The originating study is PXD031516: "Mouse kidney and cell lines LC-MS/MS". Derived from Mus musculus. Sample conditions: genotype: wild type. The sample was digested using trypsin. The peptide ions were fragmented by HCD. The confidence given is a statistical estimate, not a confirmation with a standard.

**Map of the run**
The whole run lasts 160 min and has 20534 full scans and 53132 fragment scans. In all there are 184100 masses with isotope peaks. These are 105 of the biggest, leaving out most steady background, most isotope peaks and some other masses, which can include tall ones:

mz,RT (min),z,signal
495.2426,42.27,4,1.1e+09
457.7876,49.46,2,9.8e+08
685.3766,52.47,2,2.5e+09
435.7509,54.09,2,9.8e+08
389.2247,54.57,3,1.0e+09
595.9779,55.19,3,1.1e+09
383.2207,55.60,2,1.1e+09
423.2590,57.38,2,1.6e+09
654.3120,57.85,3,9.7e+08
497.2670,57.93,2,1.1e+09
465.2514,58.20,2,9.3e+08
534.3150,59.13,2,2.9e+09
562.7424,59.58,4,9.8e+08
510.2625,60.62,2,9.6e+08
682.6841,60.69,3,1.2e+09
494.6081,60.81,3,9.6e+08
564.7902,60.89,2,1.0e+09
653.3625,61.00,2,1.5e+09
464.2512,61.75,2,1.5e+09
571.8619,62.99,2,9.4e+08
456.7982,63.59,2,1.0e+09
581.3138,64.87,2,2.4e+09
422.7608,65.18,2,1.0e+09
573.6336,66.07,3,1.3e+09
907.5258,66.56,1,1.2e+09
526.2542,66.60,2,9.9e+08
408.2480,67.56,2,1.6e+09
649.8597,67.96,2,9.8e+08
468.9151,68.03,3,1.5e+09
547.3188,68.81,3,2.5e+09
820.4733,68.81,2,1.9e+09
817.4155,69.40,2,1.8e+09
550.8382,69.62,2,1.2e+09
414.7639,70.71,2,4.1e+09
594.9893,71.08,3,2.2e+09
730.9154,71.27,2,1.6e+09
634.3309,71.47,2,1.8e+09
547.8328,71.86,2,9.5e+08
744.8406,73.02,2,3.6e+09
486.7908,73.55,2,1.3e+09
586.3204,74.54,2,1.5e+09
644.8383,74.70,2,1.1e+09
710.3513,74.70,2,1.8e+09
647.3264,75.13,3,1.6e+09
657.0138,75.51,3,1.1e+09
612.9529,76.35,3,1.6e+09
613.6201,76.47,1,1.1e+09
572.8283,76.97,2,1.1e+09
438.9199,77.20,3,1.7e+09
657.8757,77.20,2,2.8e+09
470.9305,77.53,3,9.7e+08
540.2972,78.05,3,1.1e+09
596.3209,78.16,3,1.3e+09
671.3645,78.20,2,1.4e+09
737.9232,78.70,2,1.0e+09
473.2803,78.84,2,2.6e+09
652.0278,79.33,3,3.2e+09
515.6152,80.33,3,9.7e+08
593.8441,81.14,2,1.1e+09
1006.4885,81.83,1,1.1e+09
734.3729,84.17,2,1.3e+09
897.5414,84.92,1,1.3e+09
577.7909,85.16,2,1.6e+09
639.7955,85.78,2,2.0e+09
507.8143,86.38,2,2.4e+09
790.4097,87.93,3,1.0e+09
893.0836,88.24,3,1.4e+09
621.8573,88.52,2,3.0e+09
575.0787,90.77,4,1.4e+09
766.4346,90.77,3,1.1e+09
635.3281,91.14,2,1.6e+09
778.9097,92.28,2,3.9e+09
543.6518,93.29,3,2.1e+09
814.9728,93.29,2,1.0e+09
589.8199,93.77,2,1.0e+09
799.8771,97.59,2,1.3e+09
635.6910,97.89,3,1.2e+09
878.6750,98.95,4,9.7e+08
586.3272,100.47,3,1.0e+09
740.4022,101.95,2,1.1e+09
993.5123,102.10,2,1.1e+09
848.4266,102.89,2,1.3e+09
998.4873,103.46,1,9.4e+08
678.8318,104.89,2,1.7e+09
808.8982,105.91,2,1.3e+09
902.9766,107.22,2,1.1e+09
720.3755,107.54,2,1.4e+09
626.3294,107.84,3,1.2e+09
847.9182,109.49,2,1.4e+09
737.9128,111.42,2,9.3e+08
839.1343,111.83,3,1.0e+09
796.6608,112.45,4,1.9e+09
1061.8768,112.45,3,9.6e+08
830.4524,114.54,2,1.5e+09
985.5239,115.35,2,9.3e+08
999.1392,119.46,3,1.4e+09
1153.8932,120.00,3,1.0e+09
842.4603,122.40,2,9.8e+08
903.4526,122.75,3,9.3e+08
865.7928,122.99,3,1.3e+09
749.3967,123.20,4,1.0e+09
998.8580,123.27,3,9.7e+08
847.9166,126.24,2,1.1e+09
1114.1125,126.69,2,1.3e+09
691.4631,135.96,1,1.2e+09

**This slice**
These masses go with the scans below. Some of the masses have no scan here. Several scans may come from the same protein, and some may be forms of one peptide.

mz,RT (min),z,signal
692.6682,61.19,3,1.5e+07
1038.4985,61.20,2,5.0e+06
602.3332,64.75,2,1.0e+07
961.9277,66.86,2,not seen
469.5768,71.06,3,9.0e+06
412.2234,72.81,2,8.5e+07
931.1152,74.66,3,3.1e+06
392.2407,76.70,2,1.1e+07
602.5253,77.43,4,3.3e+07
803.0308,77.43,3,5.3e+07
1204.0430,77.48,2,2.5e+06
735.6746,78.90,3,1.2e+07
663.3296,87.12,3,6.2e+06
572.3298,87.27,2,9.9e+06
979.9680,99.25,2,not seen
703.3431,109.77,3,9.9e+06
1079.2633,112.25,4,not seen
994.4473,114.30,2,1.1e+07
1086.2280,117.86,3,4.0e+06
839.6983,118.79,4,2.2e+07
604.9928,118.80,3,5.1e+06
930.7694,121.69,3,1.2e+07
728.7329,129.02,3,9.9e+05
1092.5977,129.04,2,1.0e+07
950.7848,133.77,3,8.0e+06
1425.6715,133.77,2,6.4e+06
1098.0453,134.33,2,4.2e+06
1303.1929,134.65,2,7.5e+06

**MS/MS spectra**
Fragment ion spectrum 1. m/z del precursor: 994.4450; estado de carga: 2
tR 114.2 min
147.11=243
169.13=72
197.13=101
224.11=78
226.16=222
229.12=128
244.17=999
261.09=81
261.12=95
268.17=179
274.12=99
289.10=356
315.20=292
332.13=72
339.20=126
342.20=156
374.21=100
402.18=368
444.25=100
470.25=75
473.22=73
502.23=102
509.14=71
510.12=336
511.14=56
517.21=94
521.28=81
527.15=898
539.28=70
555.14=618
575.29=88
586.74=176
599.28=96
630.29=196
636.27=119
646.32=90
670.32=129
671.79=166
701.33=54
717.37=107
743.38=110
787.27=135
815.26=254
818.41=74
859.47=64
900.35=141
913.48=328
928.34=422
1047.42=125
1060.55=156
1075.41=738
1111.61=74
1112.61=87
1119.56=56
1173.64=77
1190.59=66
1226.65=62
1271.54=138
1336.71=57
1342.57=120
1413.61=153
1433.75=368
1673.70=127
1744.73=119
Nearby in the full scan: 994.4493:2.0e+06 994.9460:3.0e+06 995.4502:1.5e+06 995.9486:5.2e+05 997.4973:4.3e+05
Labelled peaks: 147.11 -> y1, 169.13 -> int(PV-CO), 197.13 -> int(PV), 226.16 -> y2-H2O, 244.17 -> y2, 261.09 -> int(ME), 261.12 -> int(PY), 268.17 -> int(PVA), 274.12 -> int(AAM), 315.20 -> y3, 332.13 -> int(AME), 339.20 -> int(PVAA), 444.25 -> y4, 470.25 -> int(PVAAM), 521.28 -> int(PYLF), 527.15 -> a4, 555.14 -> b4, 575.29 -> y5, 586.74 -> b9^2, 599.28 -> int(PVAAME), 636.27 -> b10^2, 646.32 -> y6, 671.79 -> b11^2, 717.37 -> y7, 787.27 -> a6, 815.26 -> b6, 900.35 -> a7, 913.48 -> y9, 928.34 -> b7, 1047.42 -> a8, 1060.55 -> y10, 1075.41 -> b8, 1173.64 -> y11, 1271.54 -> b10, 1336.71 -> y12, 1342.57 -> b11, 1413.61 -> b12, 1433.75 -> y13, 1673.70 -> b14, 1744.73 -> b15
ID: C[+39.9949]C[+57.0215]NHPYLFPVAAMEAPK
Estimated probability: 0.70
Runners-up: n/a
Source protein: Chromodomain-helicase-DNA-binding protein 4 (Chd4, Q6PDQ2), if the peptide is right

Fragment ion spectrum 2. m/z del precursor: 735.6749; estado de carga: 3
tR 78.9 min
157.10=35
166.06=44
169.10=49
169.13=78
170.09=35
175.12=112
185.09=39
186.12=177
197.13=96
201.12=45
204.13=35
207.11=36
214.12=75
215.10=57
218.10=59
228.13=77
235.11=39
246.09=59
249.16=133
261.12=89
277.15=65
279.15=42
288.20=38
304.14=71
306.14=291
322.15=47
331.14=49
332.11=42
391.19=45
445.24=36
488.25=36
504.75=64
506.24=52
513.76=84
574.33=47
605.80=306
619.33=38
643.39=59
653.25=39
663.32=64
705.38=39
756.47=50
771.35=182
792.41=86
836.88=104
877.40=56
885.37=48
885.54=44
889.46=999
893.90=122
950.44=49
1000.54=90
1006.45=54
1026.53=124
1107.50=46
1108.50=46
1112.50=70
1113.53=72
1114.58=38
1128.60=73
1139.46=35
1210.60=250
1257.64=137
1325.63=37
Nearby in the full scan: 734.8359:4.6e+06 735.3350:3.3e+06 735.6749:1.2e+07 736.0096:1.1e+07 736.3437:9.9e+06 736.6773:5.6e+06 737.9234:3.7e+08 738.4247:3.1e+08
Labelled peaks: 157.10 -> int(PS-CO), 175.12 -> y1, 185.09 -> int(PS), 207.11 -> int(AY-CO), 218.10 -> int(NM-CO), 228.13 -> int(LN), 235.11 -> int(AY), 246.09 -> int(NM), 249.16 -> int(YL-CO), 277.15 -> int(YL), 304.14 -> int(PSH-H2O), 306.14 -> b3, 322.15 -> int(PSH), 332.11 -> int(SED), 391.19 -> int(YLN), 445.24 -> y8^2, 504.75 -> y9-H2O^2, 506.24 -> int(PSHPS), 513.76 -> y9^2, 574.33 -> y5, 605.80 -> y11^2, 663.32 -> y12^2, 705.38 -> y6, 771.35 -> y14^2, 792.41 -> y7, 836.88 -> y15^2, 889.46 -> y8, 893.90 -> y16^2, 950.44 -> y17^2, 1210.60 -> y11, 1325.63 -> y12
ID: AAYLNMSEDPSHPSMALNTR
Estimated probability: 0.99
Runners-up: n/a
Source protein: Chromodomain-helicase-DNA-binding protein 4 (Chd4, Q6PDQ2)

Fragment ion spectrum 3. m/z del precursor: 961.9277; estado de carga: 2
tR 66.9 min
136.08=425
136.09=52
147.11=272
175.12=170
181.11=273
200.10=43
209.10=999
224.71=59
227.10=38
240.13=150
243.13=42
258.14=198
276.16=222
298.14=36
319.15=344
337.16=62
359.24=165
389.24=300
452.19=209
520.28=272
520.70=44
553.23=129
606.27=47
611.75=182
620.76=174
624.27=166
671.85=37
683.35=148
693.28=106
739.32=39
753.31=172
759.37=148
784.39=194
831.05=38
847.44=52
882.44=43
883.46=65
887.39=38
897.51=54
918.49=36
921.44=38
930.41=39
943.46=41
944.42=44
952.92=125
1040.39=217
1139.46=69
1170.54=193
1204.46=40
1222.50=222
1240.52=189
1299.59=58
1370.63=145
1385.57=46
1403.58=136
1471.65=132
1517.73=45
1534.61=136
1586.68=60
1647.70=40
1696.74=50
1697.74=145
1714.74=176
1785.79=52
Labelled peaks: 136.08 -> immonium Y, 147.11 -> y1, 181.11 -> a2, 200.10 -> int(AQ), 209.10 -> b2, 243.13 -> int(LE), 258.14 -> y2-H2O, 276.16 -> y2, 319.15 -> b3-H2O, 337.16 -> b3, 389.24 -> y3, 452.19 -> b4, 520.28 -> y4, 520.70 -> b10^2, 553.23 -> b5, 606.27 -> b6-H2O, 611.75 -> b12-H2O^2, 620.76 -> b12^2, 624.27 -> b6, 683.35 -> y5, 693.28 -> b13-H2O^2, 753.31 -> b7, 784.39 -> y6, 883.46 -> y7, 952.92 -> parent-H2O^2, 1040.39 -> b10, 1139.46 -> b11, 1170.54 -> y10, 1222.50 -> b12-H2O, 1240.52 -> b12, 1299.59 -> y11, 1370.63 -> y12, 1385.57 -> b13-H2O, 1403.58 -> b13, 1471.65 -> y13, 1534.61 -> b14, 1586.68 -> y14, 1647.70 -> b15, 1696.74 -> y15-H2O, 1697.74 -> y15-NH3, 1714.74 -> y15, 1785.79 -> y16
ID: HAQDTAEGDDVTYMLEK
Estimated probability: 0.99
Runners-up: n/a
Source protein: CTTNBP2 N-terminal-like protein (Cttnbp2nl, Q99LJ0)

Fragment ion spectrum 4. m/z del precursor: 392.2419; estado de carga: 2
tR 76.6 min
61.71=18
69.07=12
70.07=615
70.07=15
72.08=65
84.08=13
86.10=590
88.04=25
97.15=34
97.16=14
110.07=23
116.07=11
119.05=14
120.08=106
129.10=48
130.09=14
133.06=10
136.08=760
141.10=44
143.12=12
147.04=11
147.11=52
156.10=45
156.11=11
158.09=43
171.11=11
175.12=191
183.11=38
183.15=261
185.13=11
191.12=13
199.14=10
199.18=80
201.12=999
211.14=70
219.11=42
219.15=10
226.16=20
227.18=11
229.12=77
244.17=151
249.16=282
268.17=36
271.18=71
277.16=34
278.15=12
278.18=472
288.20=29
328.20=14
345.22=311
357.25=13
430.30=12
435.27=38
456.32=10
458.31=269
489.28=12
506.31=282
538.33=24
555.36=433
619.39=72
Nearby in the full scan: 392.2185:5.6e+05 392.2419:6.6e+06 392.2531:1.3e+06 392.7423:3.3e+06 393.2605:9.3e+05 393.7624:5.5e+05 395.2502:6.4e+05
Labelled peaks: 70.07 -> immonium P, 86.10 -> immonium L/I, 88.04 -> a1, 143.12 -> int(LG-CO), 158.09 -> y1-NH3, 171.11 -> int(LG), 175.12 -> y1, 183.15 -> int(IP-CO), 201.12 -> a2, 211.14 -> int(IP), 229.12 -> b2, 268.17 -> int(PLG), 271.18 -> y2-NH3, 278.18 -> y5^2, 288.20 -> y2, 328.20 -> y3-NH3, 345.22 -> y3, 458.31 -> y4, 538.33 -> y5-NH3, 555.36 -> y5
ID: DIPLGIR
Estimated probability: 0.99
Runners-up: n/a
Source protein: Nuclear protein localization protein 4 homolog (Nploc4, P60670)

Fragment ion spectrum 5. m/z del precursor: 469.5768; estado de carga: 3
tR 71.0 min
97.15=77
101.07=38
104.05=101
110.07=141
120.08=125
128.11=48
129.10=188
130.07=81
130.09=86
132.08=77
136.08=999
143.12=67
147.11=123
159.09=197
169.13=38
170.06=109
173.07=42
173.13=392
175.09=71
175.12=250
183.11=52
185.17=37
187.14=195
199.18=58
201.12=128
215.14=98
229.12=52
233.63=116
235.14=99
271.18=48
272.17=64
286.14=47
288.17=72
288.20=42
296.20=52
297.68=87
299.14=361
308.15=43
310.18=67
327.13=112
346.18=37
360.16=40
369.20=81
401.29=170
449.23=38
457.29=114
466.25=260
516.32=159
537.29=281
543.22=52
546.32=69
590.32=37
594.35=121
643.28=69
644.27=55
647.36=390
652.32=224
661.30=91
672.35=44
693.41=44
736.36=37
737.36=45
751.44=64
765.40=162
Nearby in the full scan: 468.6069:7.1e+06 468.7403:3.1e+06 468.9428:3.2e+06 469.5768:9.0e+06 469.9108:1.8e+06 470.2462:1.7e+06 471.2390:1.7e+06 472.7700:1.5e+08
Labelled peaks: 104.05 -> immonium M, 175.12 -> y1, 271.18 -> y2-NH3, 288.20 -> y2, 401.29 -> y3, 516.32 -> y4, 543.22 -> b5-NH3, 643.28 -> b6-H2O, 644.27 -> b6-NH3, 647.36 -> y5, 661.30 -> b6
ID: KEMGNTVMDIIR
Estimated probability: 0.99
Runners-up: n/a
Source protein: CD82 antigen (Cd82, P40237)

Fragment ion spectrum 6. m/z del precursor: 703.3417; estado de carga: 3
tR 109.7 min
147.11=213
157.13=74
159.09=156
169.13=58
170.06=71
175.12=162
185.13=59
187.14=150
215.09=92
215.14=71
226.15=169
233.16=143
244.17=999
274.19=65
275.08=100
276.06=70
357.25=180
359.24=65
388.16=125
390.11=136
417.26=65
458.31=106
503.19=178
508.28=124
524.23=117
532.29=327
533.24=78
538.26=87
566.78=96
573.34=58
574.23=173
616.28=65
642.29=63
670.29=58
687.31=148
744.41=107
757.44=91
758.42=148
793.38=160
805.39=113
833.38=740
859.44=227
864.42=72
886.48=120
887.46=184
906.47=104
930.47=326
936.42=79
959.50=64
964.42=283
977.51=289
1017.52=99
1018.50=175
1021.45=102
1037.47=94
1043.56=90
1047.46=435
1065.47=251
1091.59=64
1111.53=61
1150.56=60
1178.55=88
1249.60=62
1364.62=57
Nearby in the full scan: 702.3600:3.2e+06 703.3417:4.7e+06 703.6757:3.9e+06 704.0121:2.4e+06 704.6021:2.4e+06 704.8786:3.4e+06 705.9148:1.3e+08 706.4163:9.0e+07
Labelled peaks: 147.11 -> y1, 157.13 -> int(LA-CO), 185.13 -> int(LA), 187.14 -> int(TL-CO), 215.14 -> int(TL), 226.15 -> y2-H2O, 244.17 -> y2, 275.08 -> int(C[+57.0215]N), 276.06 -> int(DC[+57.0215]), 357.25 -> y3, 388.16 -> int(C[+57.0215]NL), 390.11 -> int(DC[+57.0215]N), 417.26 -> b3, 503.19 -> int(DC[+57.0215]NL), 524.23 -> b9-H2O^2, 532.29 -> b4, 533.24 -> b9^2, 687.31 -> b6-NH3, 744.41 -> y6, 805.39 -> a7, 833.38 -> b7, 859.44 -> y7, 930.47 -> y8, 936.42 -> a8, 964.42 -> b8, 1043.56 -> y9, 1047.46 -> b9-H2O, 1065.47 -> b9, 1150.56 -> a10, 1178.55 -> b10, 1249.60 -> b11, 1364.62 -> b12
ID: RFLDGDEMTLADC[+57.0215]NLLPK
Estimated probability: 0.99
Runners-up: n/a
Source protein: Chloride intracellular channel protein 4 (Clic4, Q9QYB1)

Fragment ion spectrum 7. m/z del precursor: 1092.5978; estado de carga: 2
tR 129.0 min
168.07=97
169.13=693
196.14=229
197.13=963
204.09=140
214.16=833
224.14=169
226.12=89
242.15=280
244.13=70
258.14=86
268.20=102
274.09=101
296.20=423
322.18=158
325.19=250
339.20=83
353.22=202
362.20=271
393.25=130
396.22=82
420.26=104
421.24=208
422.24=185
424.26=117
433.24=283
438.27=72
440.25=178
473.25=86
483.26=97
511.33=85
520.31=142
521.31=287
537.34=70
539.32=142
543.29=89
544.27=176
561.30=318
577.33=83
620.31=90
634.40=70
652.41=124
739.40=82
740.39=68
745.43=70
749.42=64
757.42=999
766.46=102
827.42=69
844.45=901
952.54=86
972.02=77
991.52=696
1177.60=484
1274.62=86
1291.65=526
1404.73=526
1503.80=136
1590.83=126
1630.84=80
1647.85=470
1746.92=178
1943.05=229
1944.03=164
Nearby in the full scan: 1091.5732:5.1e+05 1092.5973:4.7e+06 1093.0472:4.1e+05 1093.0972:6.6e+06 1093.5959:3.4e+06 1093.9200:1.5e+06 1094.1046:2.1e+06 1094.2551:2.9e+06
Labelled peaks: 169.13 -> int(PV-CO), 197.13 -> int(PV), 214.16 -> a2, 224.14 -> b2-H2O, 226.12 -> int(VGS-H2O), 242.15 -> b2, 244.13 -> int(VGS), 258.14 -> y2-NH3, 296.20 -> int(PVV), 322.18 -> b3-NH3, 325.19 -> int(PVQ), 339.20 -> b3, 353.22 -> int(PVVG), 362.20 -> y3, 396.22 -> int(PVQA), 420.26 -> b4-H2O, 421.24 -> b4-NH3, 433.24 -> y4, 438.27 -> b4, 440.25 -> int(PVVGS), 483.26 -> int(PVQAS), 520.31 -> b5-NH3, 537.34 -> b5, 539.32 -> int(PVVGSV), 543.29 -> y5-H2O, 544.27 -> y5-NH3, 561.30 -> y5, 577.33 -> b6-NH3, 740.39 -> y7-NH3, 757.42 -> y7, 827.42 -> y8-NH3, 844.45 -> y8, 972.02 -> y18^2, 991.52 -> y9, 1177.60 -> y10, 1274.62 -> y11-NH3, 1291.65 -> y11, 1404.73 -> y12, 1503.80 -> y13, 1590.83 -> y14, 1630.84 -> y15-NH3, 1647.85 -> y15, 1746.92 -> y16, 1943.05 -> y18
ID: QIPVVGSVLNWFSPVQASQK
Estimated probability: 0.99
Runners-up: n/a
Source protein: Pyridoxal-dependent decarboxylase domain-containing protein 1 (Pdxdc1, Q99K01)

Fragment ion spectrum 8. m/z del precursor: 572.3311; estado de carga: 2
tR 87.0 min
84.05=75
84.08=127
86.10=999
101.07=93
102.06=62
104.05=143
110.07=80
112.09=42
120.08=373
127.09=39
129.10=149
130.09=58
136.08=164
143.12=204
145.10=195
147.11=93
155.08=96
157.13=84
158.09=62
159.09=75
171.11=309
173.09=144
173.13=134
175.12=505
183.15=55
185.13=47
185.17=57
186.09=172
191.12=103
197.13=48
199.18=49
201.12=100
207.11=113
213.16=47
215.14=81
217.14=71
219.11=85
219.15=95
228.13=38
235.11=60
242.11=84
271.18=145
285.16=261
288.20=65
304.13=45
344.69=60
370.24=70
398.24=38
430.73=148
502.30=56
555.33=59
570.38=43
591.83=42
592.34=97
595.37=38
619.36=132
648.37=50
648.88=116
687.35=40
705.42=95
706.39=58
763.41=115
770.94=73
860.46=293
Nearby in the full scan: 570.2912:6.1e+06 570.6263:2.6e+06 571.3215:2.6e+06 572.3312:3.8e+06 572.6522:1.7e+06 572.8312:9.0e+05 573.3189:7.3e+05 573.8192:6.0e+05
Labelled peaks: 86.10 -> immonium L/I, 112.09 -> immonium R-NH3, 120.08 -> immonium F, 127.09 -> int(PG-CO), 143.12 -> a2, 155.08 -> int(PG), 158.09 -> y1-NH3, 171.11 -> b2, 175.12 -> y1, 185.17 -> int(VL-CO), 207.11 -> int(FS-CO), 213.16 -> int(VL), 235.11 -> int(FS), 242.11 -> int(PGS), 344.69 -> y6-H2O^2, 430.73 -> y8^2, 619.36 -> y5, 706.39 -> y6, 763.41 -> y7, 860.46 -> y8
ID: AVLPGSPIFSR
Estimated probability: 0.99
Runners-up: n/a
Source protein: RelA-associated inhibitor (Ppp1r13l, Q5I1X5)

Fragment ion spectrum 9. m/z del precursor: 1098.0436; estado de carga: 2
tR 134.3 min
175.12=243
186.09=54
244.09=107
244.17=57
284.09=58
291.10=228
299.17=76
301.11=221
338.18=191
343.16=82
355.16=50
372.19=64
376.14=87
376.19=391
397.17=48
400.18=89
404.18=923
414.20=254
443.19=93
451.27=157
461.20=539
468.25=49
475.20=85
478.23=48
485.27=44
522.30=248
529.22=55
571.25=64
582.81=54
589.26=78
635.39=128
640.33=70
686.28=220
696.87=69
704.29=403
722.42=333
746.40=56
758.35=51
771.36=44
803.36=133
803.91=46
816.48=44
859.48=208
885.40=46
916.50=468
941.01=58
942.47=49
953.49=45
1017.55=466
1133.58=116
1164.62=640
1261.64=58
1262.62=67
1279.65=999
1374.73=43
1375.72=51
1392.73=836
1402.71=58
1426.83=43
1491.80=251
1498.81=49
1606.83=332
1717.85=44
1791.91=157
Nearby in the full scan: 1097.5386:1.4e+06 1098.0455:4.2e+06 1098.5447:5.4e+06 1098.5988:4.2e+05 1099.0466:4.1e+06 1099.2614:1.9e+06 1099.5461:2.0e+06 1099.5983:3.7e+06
Labelled peaks: 175.12 -> y1, 186.09 -> int(GQ), 244.09 -> int(QD), 291.10 -> b2, 299.17 -> int(LGQ), 301.11 -> int(GQD), 338.18 -> y2, 343.16 -> int(QDV), 376.19 -> a3, 400.18 -> int(GQDV), 404.18 -> b3, 414.20 -> int(DLGQ), 443.19 -> b4-H2O, 451.27 -> y3, 461.20 -> b4, 522.30 -> y4, 571.25 -> b5-H2O, 582.81 -> y10^2, 589.26 -> b5, 635.39 -> y5, 640.33 -> y11^2, 686.28 -> b6-H2O, 696.87 -> y12^2, 704.29 -> b6, 722.42 -> y6, 746.40 -> y13^2, 803.36 -> b7, 803.91 -> y14^2, 859.48 -> y7, 916.50 -> y8, 1017.55 -> y9, 1164.62 -> y10, 1261.64 -> y11-H2O, 1262.62 -> y11-NH3, 1279.65 -> y11, 1374.73 -> y12-H2O, 1375.72 -> y12-H2O 13C, 1392.73 -> y12, 1491.80 -> y13, 1606.83 -> y14, 1717.85 -> y15-NH3, 1791.91 -> y16
ID: [+27.9949]-FDLGQDVIDFTGHSLALYR
Estimated probability: 0.85
Runners-up: n/a
Source protein: Rab GDP dissociation inhibitor beta (Gdi2, Q61598)

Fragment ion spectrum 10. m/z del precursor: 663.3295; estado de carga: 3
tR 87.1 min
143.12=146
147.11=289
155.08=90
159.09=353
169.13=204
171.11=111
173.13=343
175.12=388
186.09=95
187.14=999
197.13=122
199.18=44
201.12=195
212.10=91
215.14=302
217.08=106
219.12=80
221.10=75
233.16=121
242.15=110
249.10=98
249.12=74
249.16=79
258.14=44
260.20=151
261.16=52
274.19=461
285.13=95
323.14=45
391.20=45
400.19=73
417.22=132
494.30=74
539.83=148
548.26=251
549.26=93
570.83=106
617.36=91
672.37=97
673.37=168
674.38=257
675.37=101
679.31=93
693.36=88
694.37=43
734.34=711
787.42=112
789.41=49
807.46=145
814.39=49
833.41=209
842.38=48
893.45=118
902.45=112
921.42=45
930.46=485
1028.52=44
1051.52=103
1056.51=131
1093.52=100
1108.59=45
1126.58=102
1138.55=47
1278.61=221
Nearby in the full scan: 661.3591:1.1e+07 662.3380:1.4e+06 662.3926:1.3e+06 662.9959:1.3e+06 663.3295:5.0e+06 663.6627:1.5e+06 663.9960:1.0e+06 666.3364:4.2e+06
Labelled peaks: -
ID: not identified

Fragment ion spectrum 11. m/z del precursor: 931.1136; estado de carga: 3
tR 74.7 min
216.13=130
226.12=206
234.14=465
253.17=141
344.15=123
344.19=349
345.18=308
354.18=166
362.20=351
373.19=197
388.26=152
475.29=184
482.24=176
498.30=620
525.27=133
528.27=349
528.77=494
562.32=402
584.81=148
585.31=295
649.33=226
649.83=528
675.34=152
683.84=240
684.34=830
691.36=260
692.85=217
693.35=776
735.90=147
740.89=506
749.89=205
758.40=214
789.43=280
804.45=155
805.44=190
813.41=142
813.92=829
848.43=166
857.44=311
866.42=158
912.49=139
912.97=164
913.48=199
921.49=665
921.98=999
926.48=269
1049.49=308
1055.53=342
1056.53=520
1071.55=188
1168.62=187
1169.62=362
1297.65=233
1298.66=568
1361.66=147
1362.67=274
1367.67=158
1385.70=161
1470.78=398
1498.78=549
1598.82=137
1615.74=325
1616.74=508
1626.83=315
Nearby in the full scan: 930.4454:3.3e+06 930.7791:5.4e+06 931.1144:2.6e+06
Labelled peaks: 216.13 -> y2-H2O, 234.14 -> y2, 1056.53 -> b9, 1367.67 -> b13-NH3, 1598.82 -> a15, 1626.83 -> b15
ID: VGFYVNTFQSIAGLEENFHKEM[+15.9949]SK
Estimated probability: 0.60
Runners-up: EDANVFASAMMHALEVLNSQEAAQSK, probability 0.05
Source protein: Myc box-dependent-interacting protein 1 (Bin1, O08539), if the peptide is right

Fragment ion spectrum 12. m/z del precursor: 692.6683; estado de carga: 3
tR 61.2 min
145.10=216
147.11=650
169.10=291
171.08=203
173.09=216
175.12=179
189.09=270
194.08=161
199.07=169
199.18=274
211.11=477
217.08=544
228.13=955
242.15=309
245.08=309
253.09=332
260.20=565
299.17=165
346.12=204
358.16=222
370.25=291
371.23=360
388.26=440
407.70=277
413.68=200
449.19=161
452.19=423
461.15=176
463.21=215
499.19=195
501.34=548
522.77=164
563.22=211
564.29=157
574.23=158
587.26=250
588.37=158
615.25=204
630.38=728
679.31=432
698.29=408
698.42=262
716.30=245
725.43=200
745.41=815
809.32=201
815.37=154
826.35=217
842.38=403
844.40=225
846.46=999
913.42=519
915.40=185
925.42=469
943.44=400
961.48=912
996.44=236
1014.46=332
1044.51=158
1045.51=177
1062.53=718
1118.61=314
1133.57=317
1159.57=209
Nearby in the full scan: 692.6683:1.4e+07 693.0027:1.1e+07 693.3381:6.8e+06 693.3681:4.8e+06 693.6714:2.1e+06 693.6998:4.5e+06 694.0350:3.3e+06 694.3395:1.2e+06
Labelled peaks: 145.10 -> int(TA-CO), 147.11 -> y1, 173.09 -> int(TA), 189.09 -> int(TD-CO), 199.07 -> int(TD-H2O), 211.11 -> b2-NH3, 217.08 -> int(TD), 228.13 -> b2, 242.15 -> int(LQ), 245.08 -> int(DE), 253.09 -> int(HD), 260.20 -> y2, 299.17 -> b3, 346.12 -> int(TDE), 358.16 -> int(DEL), 370.25 -> y3-H2O, 371.23 -> y3-NH3, 388.26 -> y3, 452.19 -> int(AQHD), 461.15 -> int(DTDE), 463.21 -> b8-H2O^2, 501.34 -> y4, 522.77 -> y9-H2O^2, 564.29 -> b5, 630.38 -> y5, 679.31 -> b6, 745.41 -> y6, 842.38 -> b7, 846.46 -> y7, 925.42 -> b8-H2O, 943.44 -> b8, 961.48 -> y8, 1014.46 -> b9, 1044.51 -> y9-H2O, 1045.51 -> y9-NH3, 1062.53 -> y9, 1133.57 -> y10
ID: VQAQHDYTATDTDELQLK
Estimated probability: 0.99
Runners-up: n/a
Source protein: Myc box-dependent-interacting protein 1 (Bin1, O08539)

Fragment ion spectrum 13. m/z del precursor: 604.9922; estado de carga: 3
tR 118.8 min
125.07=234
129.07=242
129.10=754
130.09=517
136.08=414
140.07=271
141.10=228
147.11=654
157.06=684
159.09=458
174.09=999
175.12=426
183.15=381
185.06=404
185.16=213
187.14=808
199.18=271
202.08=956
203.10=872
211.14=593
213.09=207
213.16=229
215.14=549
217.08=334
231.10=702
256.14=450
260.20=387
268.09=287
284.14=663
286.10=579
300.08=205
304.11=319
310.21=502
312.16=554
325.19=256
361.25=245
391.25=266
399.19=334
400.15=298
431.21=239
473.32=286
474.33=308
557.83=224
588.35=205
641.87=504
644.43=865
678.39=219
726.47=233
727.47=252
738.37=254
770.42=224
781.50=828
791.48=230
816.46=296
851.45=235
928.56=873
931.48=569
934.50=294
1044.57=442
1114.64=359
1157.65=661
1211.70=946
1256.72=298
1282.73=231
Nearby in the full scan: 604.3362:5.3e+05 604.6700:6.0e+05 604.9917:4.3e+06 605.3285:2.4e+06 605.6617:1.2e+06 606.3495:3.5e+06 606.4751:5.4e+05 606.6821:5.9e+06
Labelled peaks: 129.10 -> y1-H2O, 130.09 -> y1-NH3, 147.11 -> y1, 159.09 -> immonium W, 174.09 -> a2, 185.06 -> b2-NH3, 202.08 -> b2, 260.20 -> y2, 286.10 -> int(SDT-H2O), 300.08 -> b3-NH3, 304.11 -> int(SDT), 361.25 -> y3, 391.25 -> y7^2, 400.15 -> b4-H2O, 431.21 -> int(PWF), 474.33 -> y4, 557.83 -> y9^2, 641.87 -> y11^2, 644.43 -> y6, 738.37 -> int(PWFHGI), 781.50 -> y7, 928.56 -> y8, 1114.64 -> y9, 1211.70 -> y10, 1282.73 -> y11
ID: NSDTIAPWFHGILTLK
Estimated probability: 0.99
Runners-up: n/a
Source protein: SH2 domain-containing protein 4A (Sh2d4a, Q9D7V1)

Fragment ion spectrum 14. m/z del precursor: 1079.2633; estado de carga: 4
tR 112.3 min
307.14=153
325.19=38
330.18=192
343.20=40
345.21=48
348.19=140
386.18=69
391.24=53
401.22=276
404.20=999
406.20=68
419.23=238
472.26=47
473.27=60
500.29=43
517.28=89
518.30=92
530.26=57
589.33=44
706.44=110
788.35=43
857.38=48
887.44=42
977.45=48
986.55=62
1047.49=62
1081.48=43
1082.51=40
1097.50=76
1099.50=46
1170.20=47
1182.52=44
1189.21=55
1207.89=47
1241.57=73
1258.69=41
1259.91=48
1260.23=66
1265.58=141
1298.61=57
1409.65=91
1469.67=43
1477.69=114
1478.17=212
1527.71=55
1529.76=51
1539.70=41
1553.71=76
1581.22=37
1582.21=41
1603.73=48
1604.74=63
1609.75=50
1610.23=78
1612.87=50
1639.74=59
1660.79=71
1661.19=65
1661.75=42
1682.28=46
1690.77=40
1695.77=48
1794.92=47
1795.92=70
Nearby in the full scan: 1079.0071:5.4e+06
Labelled peaks: 307.14 -> y2, 330.18 -> b3-H2O, 343.20 -> int(TAVA), 348.19 -> b3, 386.18 -> y3-H2O, 391.24 -> a4, 401.22 -> b4-H2O, 404.20 -> y3, 419.23 -> b4, 500.29 -> b5-H2O, 517.28 -> y4, 518.30 -> b5, 589.33 -> b6, 1047.49 -> y17^2, 1207.89 -> y31^3, 1241.57 -> y32^3, 1265.58 -> b34^3, 1477.69 -> y24^2, 1582.21 -> y26-H2O^2, 1639.74 -> y27-NH3^2
ID: FVTAVATGGPDNQVHFEGYQVSNQC[+57.0215]MALVRDEC[+57.0215]LLPC[+57.0215]K picked at isotope +3
Estimated probability: 0.35
Runners-up: FVTAVATGGPDNQVHFEGYQVSN[+0.9840]QC[+57.0215]MALVRDEC[+57.0215]LLPC[+57.0215]K picked at isotope +2, probability 0.30; FVTAVATGGPDNQVHFEGYQ[+0.9840]VSNQC[+57.0215]MALVRDEC[+57.0215]LLPC[+57.0215]K picked at isotope +2, probability 0.15; FVTAVATGGPDNQVHFEGYQVSNQ[+0.9840]C[+57.0215]MALVRDEC[+57.0215]LLPC[+57.0215]K picked at isotope +2, probability 0.05
Source protein: Nuclear protein localization protein 4 homolog (Nploc4, P60670)

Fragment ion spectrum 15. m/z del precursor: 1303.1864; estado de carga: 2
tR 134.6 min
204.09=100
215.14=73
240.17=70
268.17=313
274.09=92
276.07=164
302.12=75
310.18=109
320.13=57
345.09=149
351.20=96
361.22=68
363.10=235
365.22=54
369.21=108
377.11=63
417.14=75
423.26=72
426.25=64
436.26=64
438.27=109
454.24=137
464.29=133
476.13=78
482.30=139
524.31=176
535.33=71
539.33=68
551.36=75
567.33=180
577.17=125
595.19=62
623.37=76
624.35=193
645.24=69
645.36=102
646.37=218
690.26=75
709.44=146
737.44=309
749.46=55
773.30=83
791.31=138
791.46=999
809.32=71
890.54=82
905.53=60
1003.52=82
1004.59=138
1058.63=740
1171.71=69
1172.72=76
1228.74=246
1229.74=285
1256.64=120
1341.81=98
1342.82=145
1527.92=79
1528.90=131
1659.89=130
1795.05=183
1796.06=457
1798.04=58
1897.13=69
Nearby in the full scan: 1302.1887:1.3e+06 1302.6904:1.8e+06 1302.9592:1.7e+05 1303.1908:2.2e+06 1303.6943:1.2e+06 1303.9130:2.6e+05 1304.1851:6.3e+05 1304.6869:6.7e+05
Labelled peaks: 215.14 -> int(TL), 268.17 -> int(PGL), 276.07 -> b2, 302.12 -> int(SMT-H2O), 310.18 -> y2, 320.13 -> int(SMT), 345.09 -> b3-H2O, 363.10 -> b3, 365.22 -> int(PAVP), 369.21 -> int(LTPG), 423.26 -> y3, 436.26 -> int(PAVPA), 454.24 -> int(PGLW), 476.13 -> b4-H2O, 482.30 -> int(PAVTL), 524.31 -> y4, 535.33 -> int(PAVPAV), 567.33 -> int(PGLWL), 577.17 -> b5-H2O, 595.19 -> b5, 623.37 -> y5, 624.35 -> int(PGLWLG), 645.36 -> int(PAVTLY), 646.37 -> int(PAVTLY) 13C, 690.26 -> b6-H2O, 791.31 -> b7-H2O, 791.46 -> y7, 809.32 -> b7, 890.54 -> y8, 1058.63 -> y10, 1171.71 -> y11, 1228.74 -> y12, 1229.74 -> y12 13C, 1341.81 -> y13, 1342.82 -> y13 13C, 1795.05 -> y17, 1796.06 -> y17 13C
ID: C[+57.0215]DSMTLTPGLWLGLPAVPAVTLYK picked at isotope +2
Estimated probability: 0.99
Runners-up: n/a
Source protein: Pyridoxal-dependent decarboxylase domain-containing protein 1 (Pdxdc1, Q99K01)

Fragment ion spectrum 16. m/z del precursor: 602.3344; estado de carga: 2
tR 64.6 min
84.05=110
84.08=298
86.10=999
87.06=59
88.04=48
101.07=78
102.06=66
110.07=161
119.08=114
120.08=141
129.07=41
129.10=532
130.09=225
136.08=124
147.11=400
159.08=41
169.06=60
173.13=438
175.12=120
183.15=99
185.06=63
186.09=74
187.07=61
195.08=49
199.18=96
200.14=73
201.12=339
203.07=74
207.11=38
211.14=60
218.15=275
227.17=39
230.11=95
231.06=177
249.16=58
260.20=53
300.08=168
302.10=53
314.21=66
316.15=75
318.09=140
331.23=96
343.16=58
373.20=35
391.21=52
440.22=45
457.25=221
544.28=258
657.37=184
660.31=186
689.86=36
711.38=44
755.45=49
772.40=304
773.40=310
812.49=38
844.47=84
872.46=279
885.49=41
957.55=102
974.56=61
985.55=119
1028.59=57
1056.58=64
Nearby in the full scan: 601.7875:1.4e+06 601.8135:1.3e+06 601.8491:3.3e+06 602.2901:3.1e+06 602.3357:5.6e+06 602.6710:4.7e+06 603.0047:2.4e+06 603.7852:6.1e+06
Labelled peaks: 84.05 -> immonium E-H2O, 84.08 -> immonium K-NH3, 86.10 -> immonium L/I, 87.06 -> immonium N, 101.07 -> immonium Q, 102.06 -> immonium E, 129.10 -> y1-H2O, 130.09 -> y1-NH3, 147.11 -> y1, 230.11 -> b2, 260.20 -> y2, 974.56 -> y9
ID: TQSLELANSLK
Estimated probability: 0.90
Runners-up: n/a
Source protein: SH2 domain-containing protein 4A (Sh2d4a, Q9D7V1)
Another precursor seems to contribute: SFRPGDIVLAK (2+), giving 218.15 -> y2, 331.23 -> y3, 391.21 -> b3, 660.31 -> b6, 773.40 -> b7, 812.49 -> y8, 872.46 -> b8, 985.55 -> b9, 1056.58 -> b10

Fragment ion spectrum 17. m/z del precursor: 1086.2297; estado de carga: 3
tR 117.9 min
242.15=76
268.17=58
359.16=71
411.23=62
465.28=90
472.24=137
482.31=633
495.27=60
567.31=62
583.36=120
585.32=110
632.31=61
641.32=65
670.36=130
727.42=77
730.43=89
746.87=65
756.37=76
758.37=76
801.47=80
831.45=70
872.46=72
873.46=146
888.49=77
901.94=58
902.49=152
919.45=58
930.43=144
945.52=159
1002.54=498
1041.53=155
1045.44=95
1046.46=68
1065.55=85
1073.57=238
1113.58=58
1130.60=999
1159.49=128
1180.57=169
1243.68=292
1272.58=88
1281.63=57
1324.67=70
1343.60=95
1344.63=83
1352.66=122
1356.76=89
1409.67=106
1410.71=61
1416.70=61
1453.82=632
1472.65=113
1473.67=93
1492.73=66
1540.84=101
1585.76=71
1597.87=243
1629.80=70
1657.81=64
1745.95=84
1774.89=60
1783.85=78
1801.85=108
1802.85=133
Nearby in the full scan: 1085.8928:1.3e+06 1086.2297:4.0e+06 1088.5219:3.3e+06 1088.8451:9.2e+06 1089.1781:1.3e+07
Labelled peaks: 242.15 -> int(LGA), 465.28 -> y4-NH3, 482.31 -> y4, 495.27 -> b5, 583.36 -> y5, 632.31 -> b13-H2O^2, 641.32 -> b13^2, 670.36 -> y14-NH3^2, 727.42 -> y15^2, 730.43 -> y6, 746.87 -> b16-H2O^2, 801.47 -> y7, 831.45 -> b9, 888.49 -> y8, 902.49 -> b10, 945.52 -> y9, 1002.54 -> y10, 1065.55 -> b11, 1073.57 -> y11, 1113.58 -> y12-NH3, 1130.60 -> y12, 1180.57 -> b12, 1243.68 -> y13, 1281.63 -> b13, 1324.67 -> a14, 1352.66 -> b14, 1356.76 -> y14, 1409.67 -> b15, 1453.82 -> y15, 1492.73 -> b16-H2O, 1540.84 -> y16, 1597.87 -> y17, 1629.80 -> a17, 1657.81 -> b17, 1783.85 -> b19-H2O, 1801.85 -> b19, 1802.85 -> b19 13C
ID: GPSPRPPAAAYDTAGTFGSPLLGAGGSAFTPPLR picked at isotope +2
Estimated probability: 0.99
Runners-up: n/a
Source protein: RelA-associated inhibitor (Ppp1r13l, Q5I1X5)

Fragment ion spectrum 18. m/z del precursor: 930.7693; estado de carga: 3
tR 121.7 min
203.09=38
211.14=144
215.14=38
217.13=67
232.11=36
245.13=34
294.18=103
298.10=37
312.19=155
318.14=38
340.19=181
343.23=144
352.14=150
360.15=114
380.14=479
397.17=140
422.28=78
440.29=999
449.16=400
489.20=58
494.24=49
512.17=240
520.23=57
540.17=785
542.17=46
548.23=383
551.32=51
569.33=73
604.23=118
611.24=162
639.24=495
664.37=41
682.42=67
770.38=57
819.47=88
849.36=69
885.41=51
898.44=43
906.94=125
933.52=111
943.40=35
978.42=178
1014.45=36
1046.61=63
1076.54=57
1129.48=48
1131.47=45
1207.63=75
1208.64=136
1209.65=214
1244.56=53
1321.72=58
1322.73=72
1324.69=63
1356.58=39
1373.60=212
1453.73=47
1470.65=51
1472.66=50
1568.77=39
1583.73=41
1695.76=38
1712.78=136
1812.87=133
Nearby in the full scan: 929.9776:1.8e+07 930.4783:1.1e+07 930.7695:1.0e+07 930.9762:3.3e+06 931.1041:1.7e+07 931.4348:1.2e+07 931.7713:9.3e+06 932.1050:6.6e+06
Labelled peaks: -
ID: no confident match

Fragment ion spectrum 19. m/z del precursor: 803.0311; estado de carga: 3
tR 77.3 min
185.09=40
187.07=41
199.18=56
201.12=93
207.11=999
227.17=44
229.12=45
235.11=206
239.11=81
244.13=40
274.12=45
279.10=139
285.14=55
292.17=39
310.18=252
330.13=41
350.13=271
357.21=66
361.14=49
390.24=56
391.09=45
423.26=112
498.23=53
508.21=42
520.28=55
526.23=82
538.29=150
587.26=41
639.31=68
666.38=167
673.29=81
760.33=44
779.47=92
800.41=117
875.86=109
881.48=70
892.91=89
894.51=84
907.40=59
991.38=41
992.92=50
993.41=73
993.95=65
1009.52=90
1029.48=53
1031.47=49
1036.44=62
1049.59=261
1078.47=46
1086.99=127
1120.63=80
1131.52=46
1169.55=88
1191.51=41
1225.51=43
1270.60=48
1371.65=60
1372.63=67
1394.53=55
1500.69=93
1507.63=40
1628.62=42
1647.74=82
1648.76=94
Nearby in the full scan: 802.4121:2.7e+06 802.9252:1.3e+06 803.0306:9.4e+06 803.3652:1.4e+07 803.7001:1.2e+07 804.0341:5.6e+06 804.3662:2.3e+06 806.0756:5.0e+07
Labelled peaks: 187.07 -> int(DA), 201.12 -> int(DI-CO), 207.11 -> a2, 229.12 -> int(DI), 235.11 -> b2, 239.11 -> int(TH), 244.13 -> int(KD), 279.10 -> int(YD), 285.14 -> int(HF), 292.17 -> y2-H2O, 310.18 -> y2, 350.13 -> b3, 357.21 -> int(DIK), 390.24 -> y6^2, 391.09 -> int(C[+57.0215]DD), 423.26 -> y3, 520.28 -> y4-H2O, 538.29 -> y4, 666.38 -> y5, 760.33 -> b7, 779.47 -> y6, 892.91 -> y14^2, 894.51 -> y7, 907.40 -> b8, 992.92 -> b17^2, 993.95 -> y16^2, 1009.52 -> y8, 1029.48 -> y17^2, 1036.44 -> b9, 1078.47 -> y18-NH3^2, 1086.99 -> y18^2, 1169.55 -> y9, 1270.60 -> y10, 1371.65 -> y11, 1500.69 -> y12, 1628.62 -> b14, 1647.74 -> y13
ID: AYDATTHFETTC[+57.0215]DDIKDIYK
Estimated probability: 0.99
Runners-up: n/a
Source protein: Rab GDP dissociation inhibitor beta (Gdi2, Q61598)

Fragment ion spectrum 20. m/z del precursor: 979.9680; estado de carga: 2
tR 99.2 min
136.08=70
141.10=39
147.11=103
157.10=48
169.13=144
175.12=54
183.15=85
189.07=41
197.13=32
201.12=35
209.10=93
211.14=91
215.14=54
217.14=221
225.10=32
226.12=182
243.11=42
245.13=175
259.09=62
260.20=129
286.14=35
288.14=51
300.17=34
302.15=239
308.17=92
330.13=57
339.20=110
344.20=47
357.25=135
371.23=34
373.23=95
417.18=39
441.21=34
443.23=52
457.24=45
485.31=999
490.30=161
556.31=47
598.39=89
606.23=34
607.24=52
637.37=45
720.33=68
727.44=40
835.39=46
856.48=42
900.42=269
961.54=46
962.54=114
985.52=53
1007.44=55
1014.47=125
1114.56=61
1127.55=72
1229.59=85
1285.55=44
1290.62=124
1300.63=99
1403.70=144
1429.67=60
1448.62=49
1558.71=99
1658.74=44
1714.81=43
Labelled peaks: 147.11 -> y1, 157.10 -> int(GV), 183.15 -> int(IP-CO), 189.07 -> int(MG), 211.14 -> int(IP), 217.14 -> a2, 226.12 -> int(PQ), 245.13 -> b2, 259.09 -> int(EE), 260.20 -> y2, 286.14 -> int(GVE), 288.14 -> int(MGV), 302.15 -> b3, 330.13 -> int(EEA), 339.20 -> int(IPQ), 371.23 -> y3-NH3, 417.18 -> int(MGVE), 485.31 -> y4, 598.39 -> y5, 727.44 -> y6, 856.48 -> y7, 985.52 -> y8, 1114.56 -> y9, 1229.59 -> y10, 1300.63 -> y11, 1429.67 -> y12, 1558.71 -> y13, 1714.81 -> y15
ID: IMGVEEADEEEEIPQLK
Estimated probability: 0.99
Runners-up: n/a
Source protein: Ankyrin repeat domain-containing protein 40 (Ankrd40, Q5SUE8)

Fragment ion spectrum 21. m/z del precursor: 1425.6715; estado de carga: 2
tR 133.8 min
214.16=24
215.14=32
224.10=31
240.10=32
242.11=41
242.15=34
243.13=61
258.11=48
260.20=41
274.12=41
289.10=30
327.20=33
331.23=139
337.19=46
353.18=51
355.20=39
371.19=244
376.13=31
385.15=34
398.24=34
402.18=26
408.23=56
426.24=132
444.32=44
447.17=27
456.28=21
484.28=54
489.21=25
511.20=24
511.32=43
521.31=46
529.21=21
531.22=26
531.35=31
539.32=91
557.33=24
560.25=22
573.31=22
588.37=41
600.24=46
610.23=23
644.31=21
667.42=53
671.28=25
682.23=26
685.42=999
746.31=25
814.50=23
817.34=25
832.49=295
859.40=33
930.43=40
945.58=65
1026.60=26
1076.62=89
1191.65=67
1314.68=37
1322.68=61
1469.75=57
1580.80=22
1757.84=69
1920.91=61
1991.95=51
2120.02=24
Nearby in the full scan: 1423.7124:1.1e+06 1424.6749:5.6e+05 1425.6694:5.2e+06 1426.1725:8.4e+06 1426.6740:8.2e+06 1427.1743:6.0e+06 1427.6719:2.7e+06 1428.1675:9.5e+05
Labelled peaks: 214.16 -> int(QL-CO), 215.14 -> a2, 224.10 -> int(PGS-H2O), 240.10 -> int(EQ-H2O), 242.11 -> int(PGS), 242.15 -> int(QL), 243.13 -> b2, 258.11 -> int(EQ), 260.20 -> y2, 274.12 -> int(LC[+57.0215]), 289.10 -> int(C[+57.0215]Q), 331.23 -> y3, 353.18 -> b3-H2O, 355.20 -> int(PGSI), 371.19 -> b3, 376.13 -> int(C[+57.0215]SGA), 402.18 -> int(QLC[+57.0215]), 426.24 -> int(PGSIA), 444.32 -> y4, 456.28 -> a4, 484.28 -> b4, 489.21 -> int(QLC[+57.0215]S), 531.22 -> int(EQLC[+57.0215]), 531.35 -> y5, 539.32 -> int(PGSIAL), 588.37 -> y6, 644.31 -> b5, 667.42 -> y7-H2O, 685.42 -> y7, 832.49 -> y8, 859.40 -> b8, 930.43 -> b9, 945.58 -> y9, 1076.62 -> y10, 1191.65 -> y11, 1322.68 -> y12, 1469.75 -> y13, 1580.80 -> y14-NH3, 1757.84 -> y15, 1920.91 -> y16, 1991.95 -> y17, 2120.02 -> y19
ID: IEQLC[+57.0215]SGAAYC[+57.0215]QFMDMLFPGSIALK
Estimated probability: 0.99
Runners-up: n/a
Source protein: Microtubule-associated protein RP/EB family member 1 (Mapre1, Q61166)

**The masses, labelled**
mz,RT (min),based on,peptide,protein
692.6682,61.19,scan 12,VQAQHDYTATDTDELQLK,Bin1
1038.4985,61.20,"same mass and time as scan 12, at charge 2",VQAQHDYTATDTDELQLK,Bin1
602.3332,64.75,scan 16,TQSLELANSLK,Sh2d4a
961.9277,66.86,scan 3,HAQDTAEGDDVTYMLEK,Cttnbp2nl
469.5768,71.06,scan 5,KEMGNTVMDIIR,Cd82
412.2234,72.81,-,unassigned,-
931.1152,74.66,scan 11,VGFYVNTFQSIAGLEENFHKEM[+15.9949]SK (uncertain),"Bin1, if the peptide is right"
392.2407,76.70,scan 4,DIPLGIR,Nploc4
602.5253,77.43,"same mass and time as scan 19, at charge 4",AYDATTHFETTC[+57.0215]DDIKDIYK,Gdi2
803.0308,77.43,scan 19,AYDATTHFETTC[+57.0215]DDIKDIYK,Gdi2
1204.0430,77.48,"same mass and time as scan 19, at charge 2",AYDATTHFETTC[+57.0215]DDIKDIYK,Gdi2
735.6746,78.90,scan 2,AAYLNMSEDPSHPSMALNTR,Chd4
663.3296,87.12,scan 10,unassigned,-
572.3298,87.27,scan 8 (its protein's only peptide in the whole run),AVLPGSPIFSR,Ppp1r13l (rests on one peptide)
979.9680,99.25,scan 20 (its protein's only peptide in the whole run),IMGVEEADEEEEIPQLK,Ankrd40 (rests on one peptide)
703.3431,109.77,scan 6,RFLDGDEMTLADC[+57.0215]NLLPK,Clic4
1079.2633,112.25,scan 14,FVTAVATGGPDNQVHFEGYQVSNQC[+57.0215]MALVRDEC[+57.0215]LLPC[+57.0215]K picked at isotope +3 (uncertain),Nploc4
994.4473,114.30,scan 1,C[+39.9949]C[+57.0215]NHPYLFPVAAMEAPK (uncertain),"Chd4, if the peptide is right"
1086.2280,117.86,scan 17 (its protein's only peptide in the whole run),GPSPRPPAAAYDTAGTFGSPLLGAGGSAFTPPLR picked at isotope +2,Ppp1r13l (rests on one peptide)
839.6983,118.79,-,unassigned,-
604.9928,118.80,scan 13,NSDTIAPWFHGILTLK,Sh2d4a
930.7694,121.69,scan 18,unassigned,-
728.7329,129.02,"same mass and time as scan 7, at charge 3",QIPVVGSVLNWFSPVQASQK,Pdxdc1
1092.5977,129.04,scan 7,QIPVVGSVLNWFSPVQASQK,Pdxdc1
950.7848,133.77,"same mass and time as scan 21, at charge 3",IEQLC[+57.0215]SGAAYC[+57.0215]QFMDMLFPGSIALK,Mapre1
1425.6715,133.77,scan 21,IEQLC[+57.0215]SGAAYC[+57.0215]QFMDMLFPGSIALK,Mapre1
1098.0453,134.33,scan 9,[+27.9949]-FDLGQDVIDFTGHSLALYR,Gdi2
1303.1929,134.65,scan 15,C[+57.0215]DSMTLTPGLWLGLPAVPAVTLYK picked at isotope +2,Pdxdc1

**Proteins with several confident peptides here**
- Scans 4 and 14: 2 peptides of Nuclear protein localization protein 4 homolog (Nploc4, P60670). These scans cover residues 261-267 and 367-404 of its 608 residues.
- Scans 7 and 15: 2 peptides of Pyridoxal-dependent decarboxylase domain-containing protein 1 (Pdxdc1, Q99K01). These scans cover residues 292-315 and 640-659 of its 787 residues.
- Scans 8 and 17: 2 peptides of RelA-associated inhibitor (Ppp1r13l, Q5I1X5). These scans cover residues 201-234 and 389-399 of its 824 residues.
- Scans 9 and 19: 2 peptides of Rab GDP dissociation inhibitor beta (Gdi2, Q61598). These scans cover residues 175-193 and 403-422 of its 445 residues.
- Scans 13 and 16: 2 peptides of SH2 domain-containing protein 4A (Sh2d4a, Q9D7V1). These scans cover residues 115-125 and 308-323 of its 421 residues.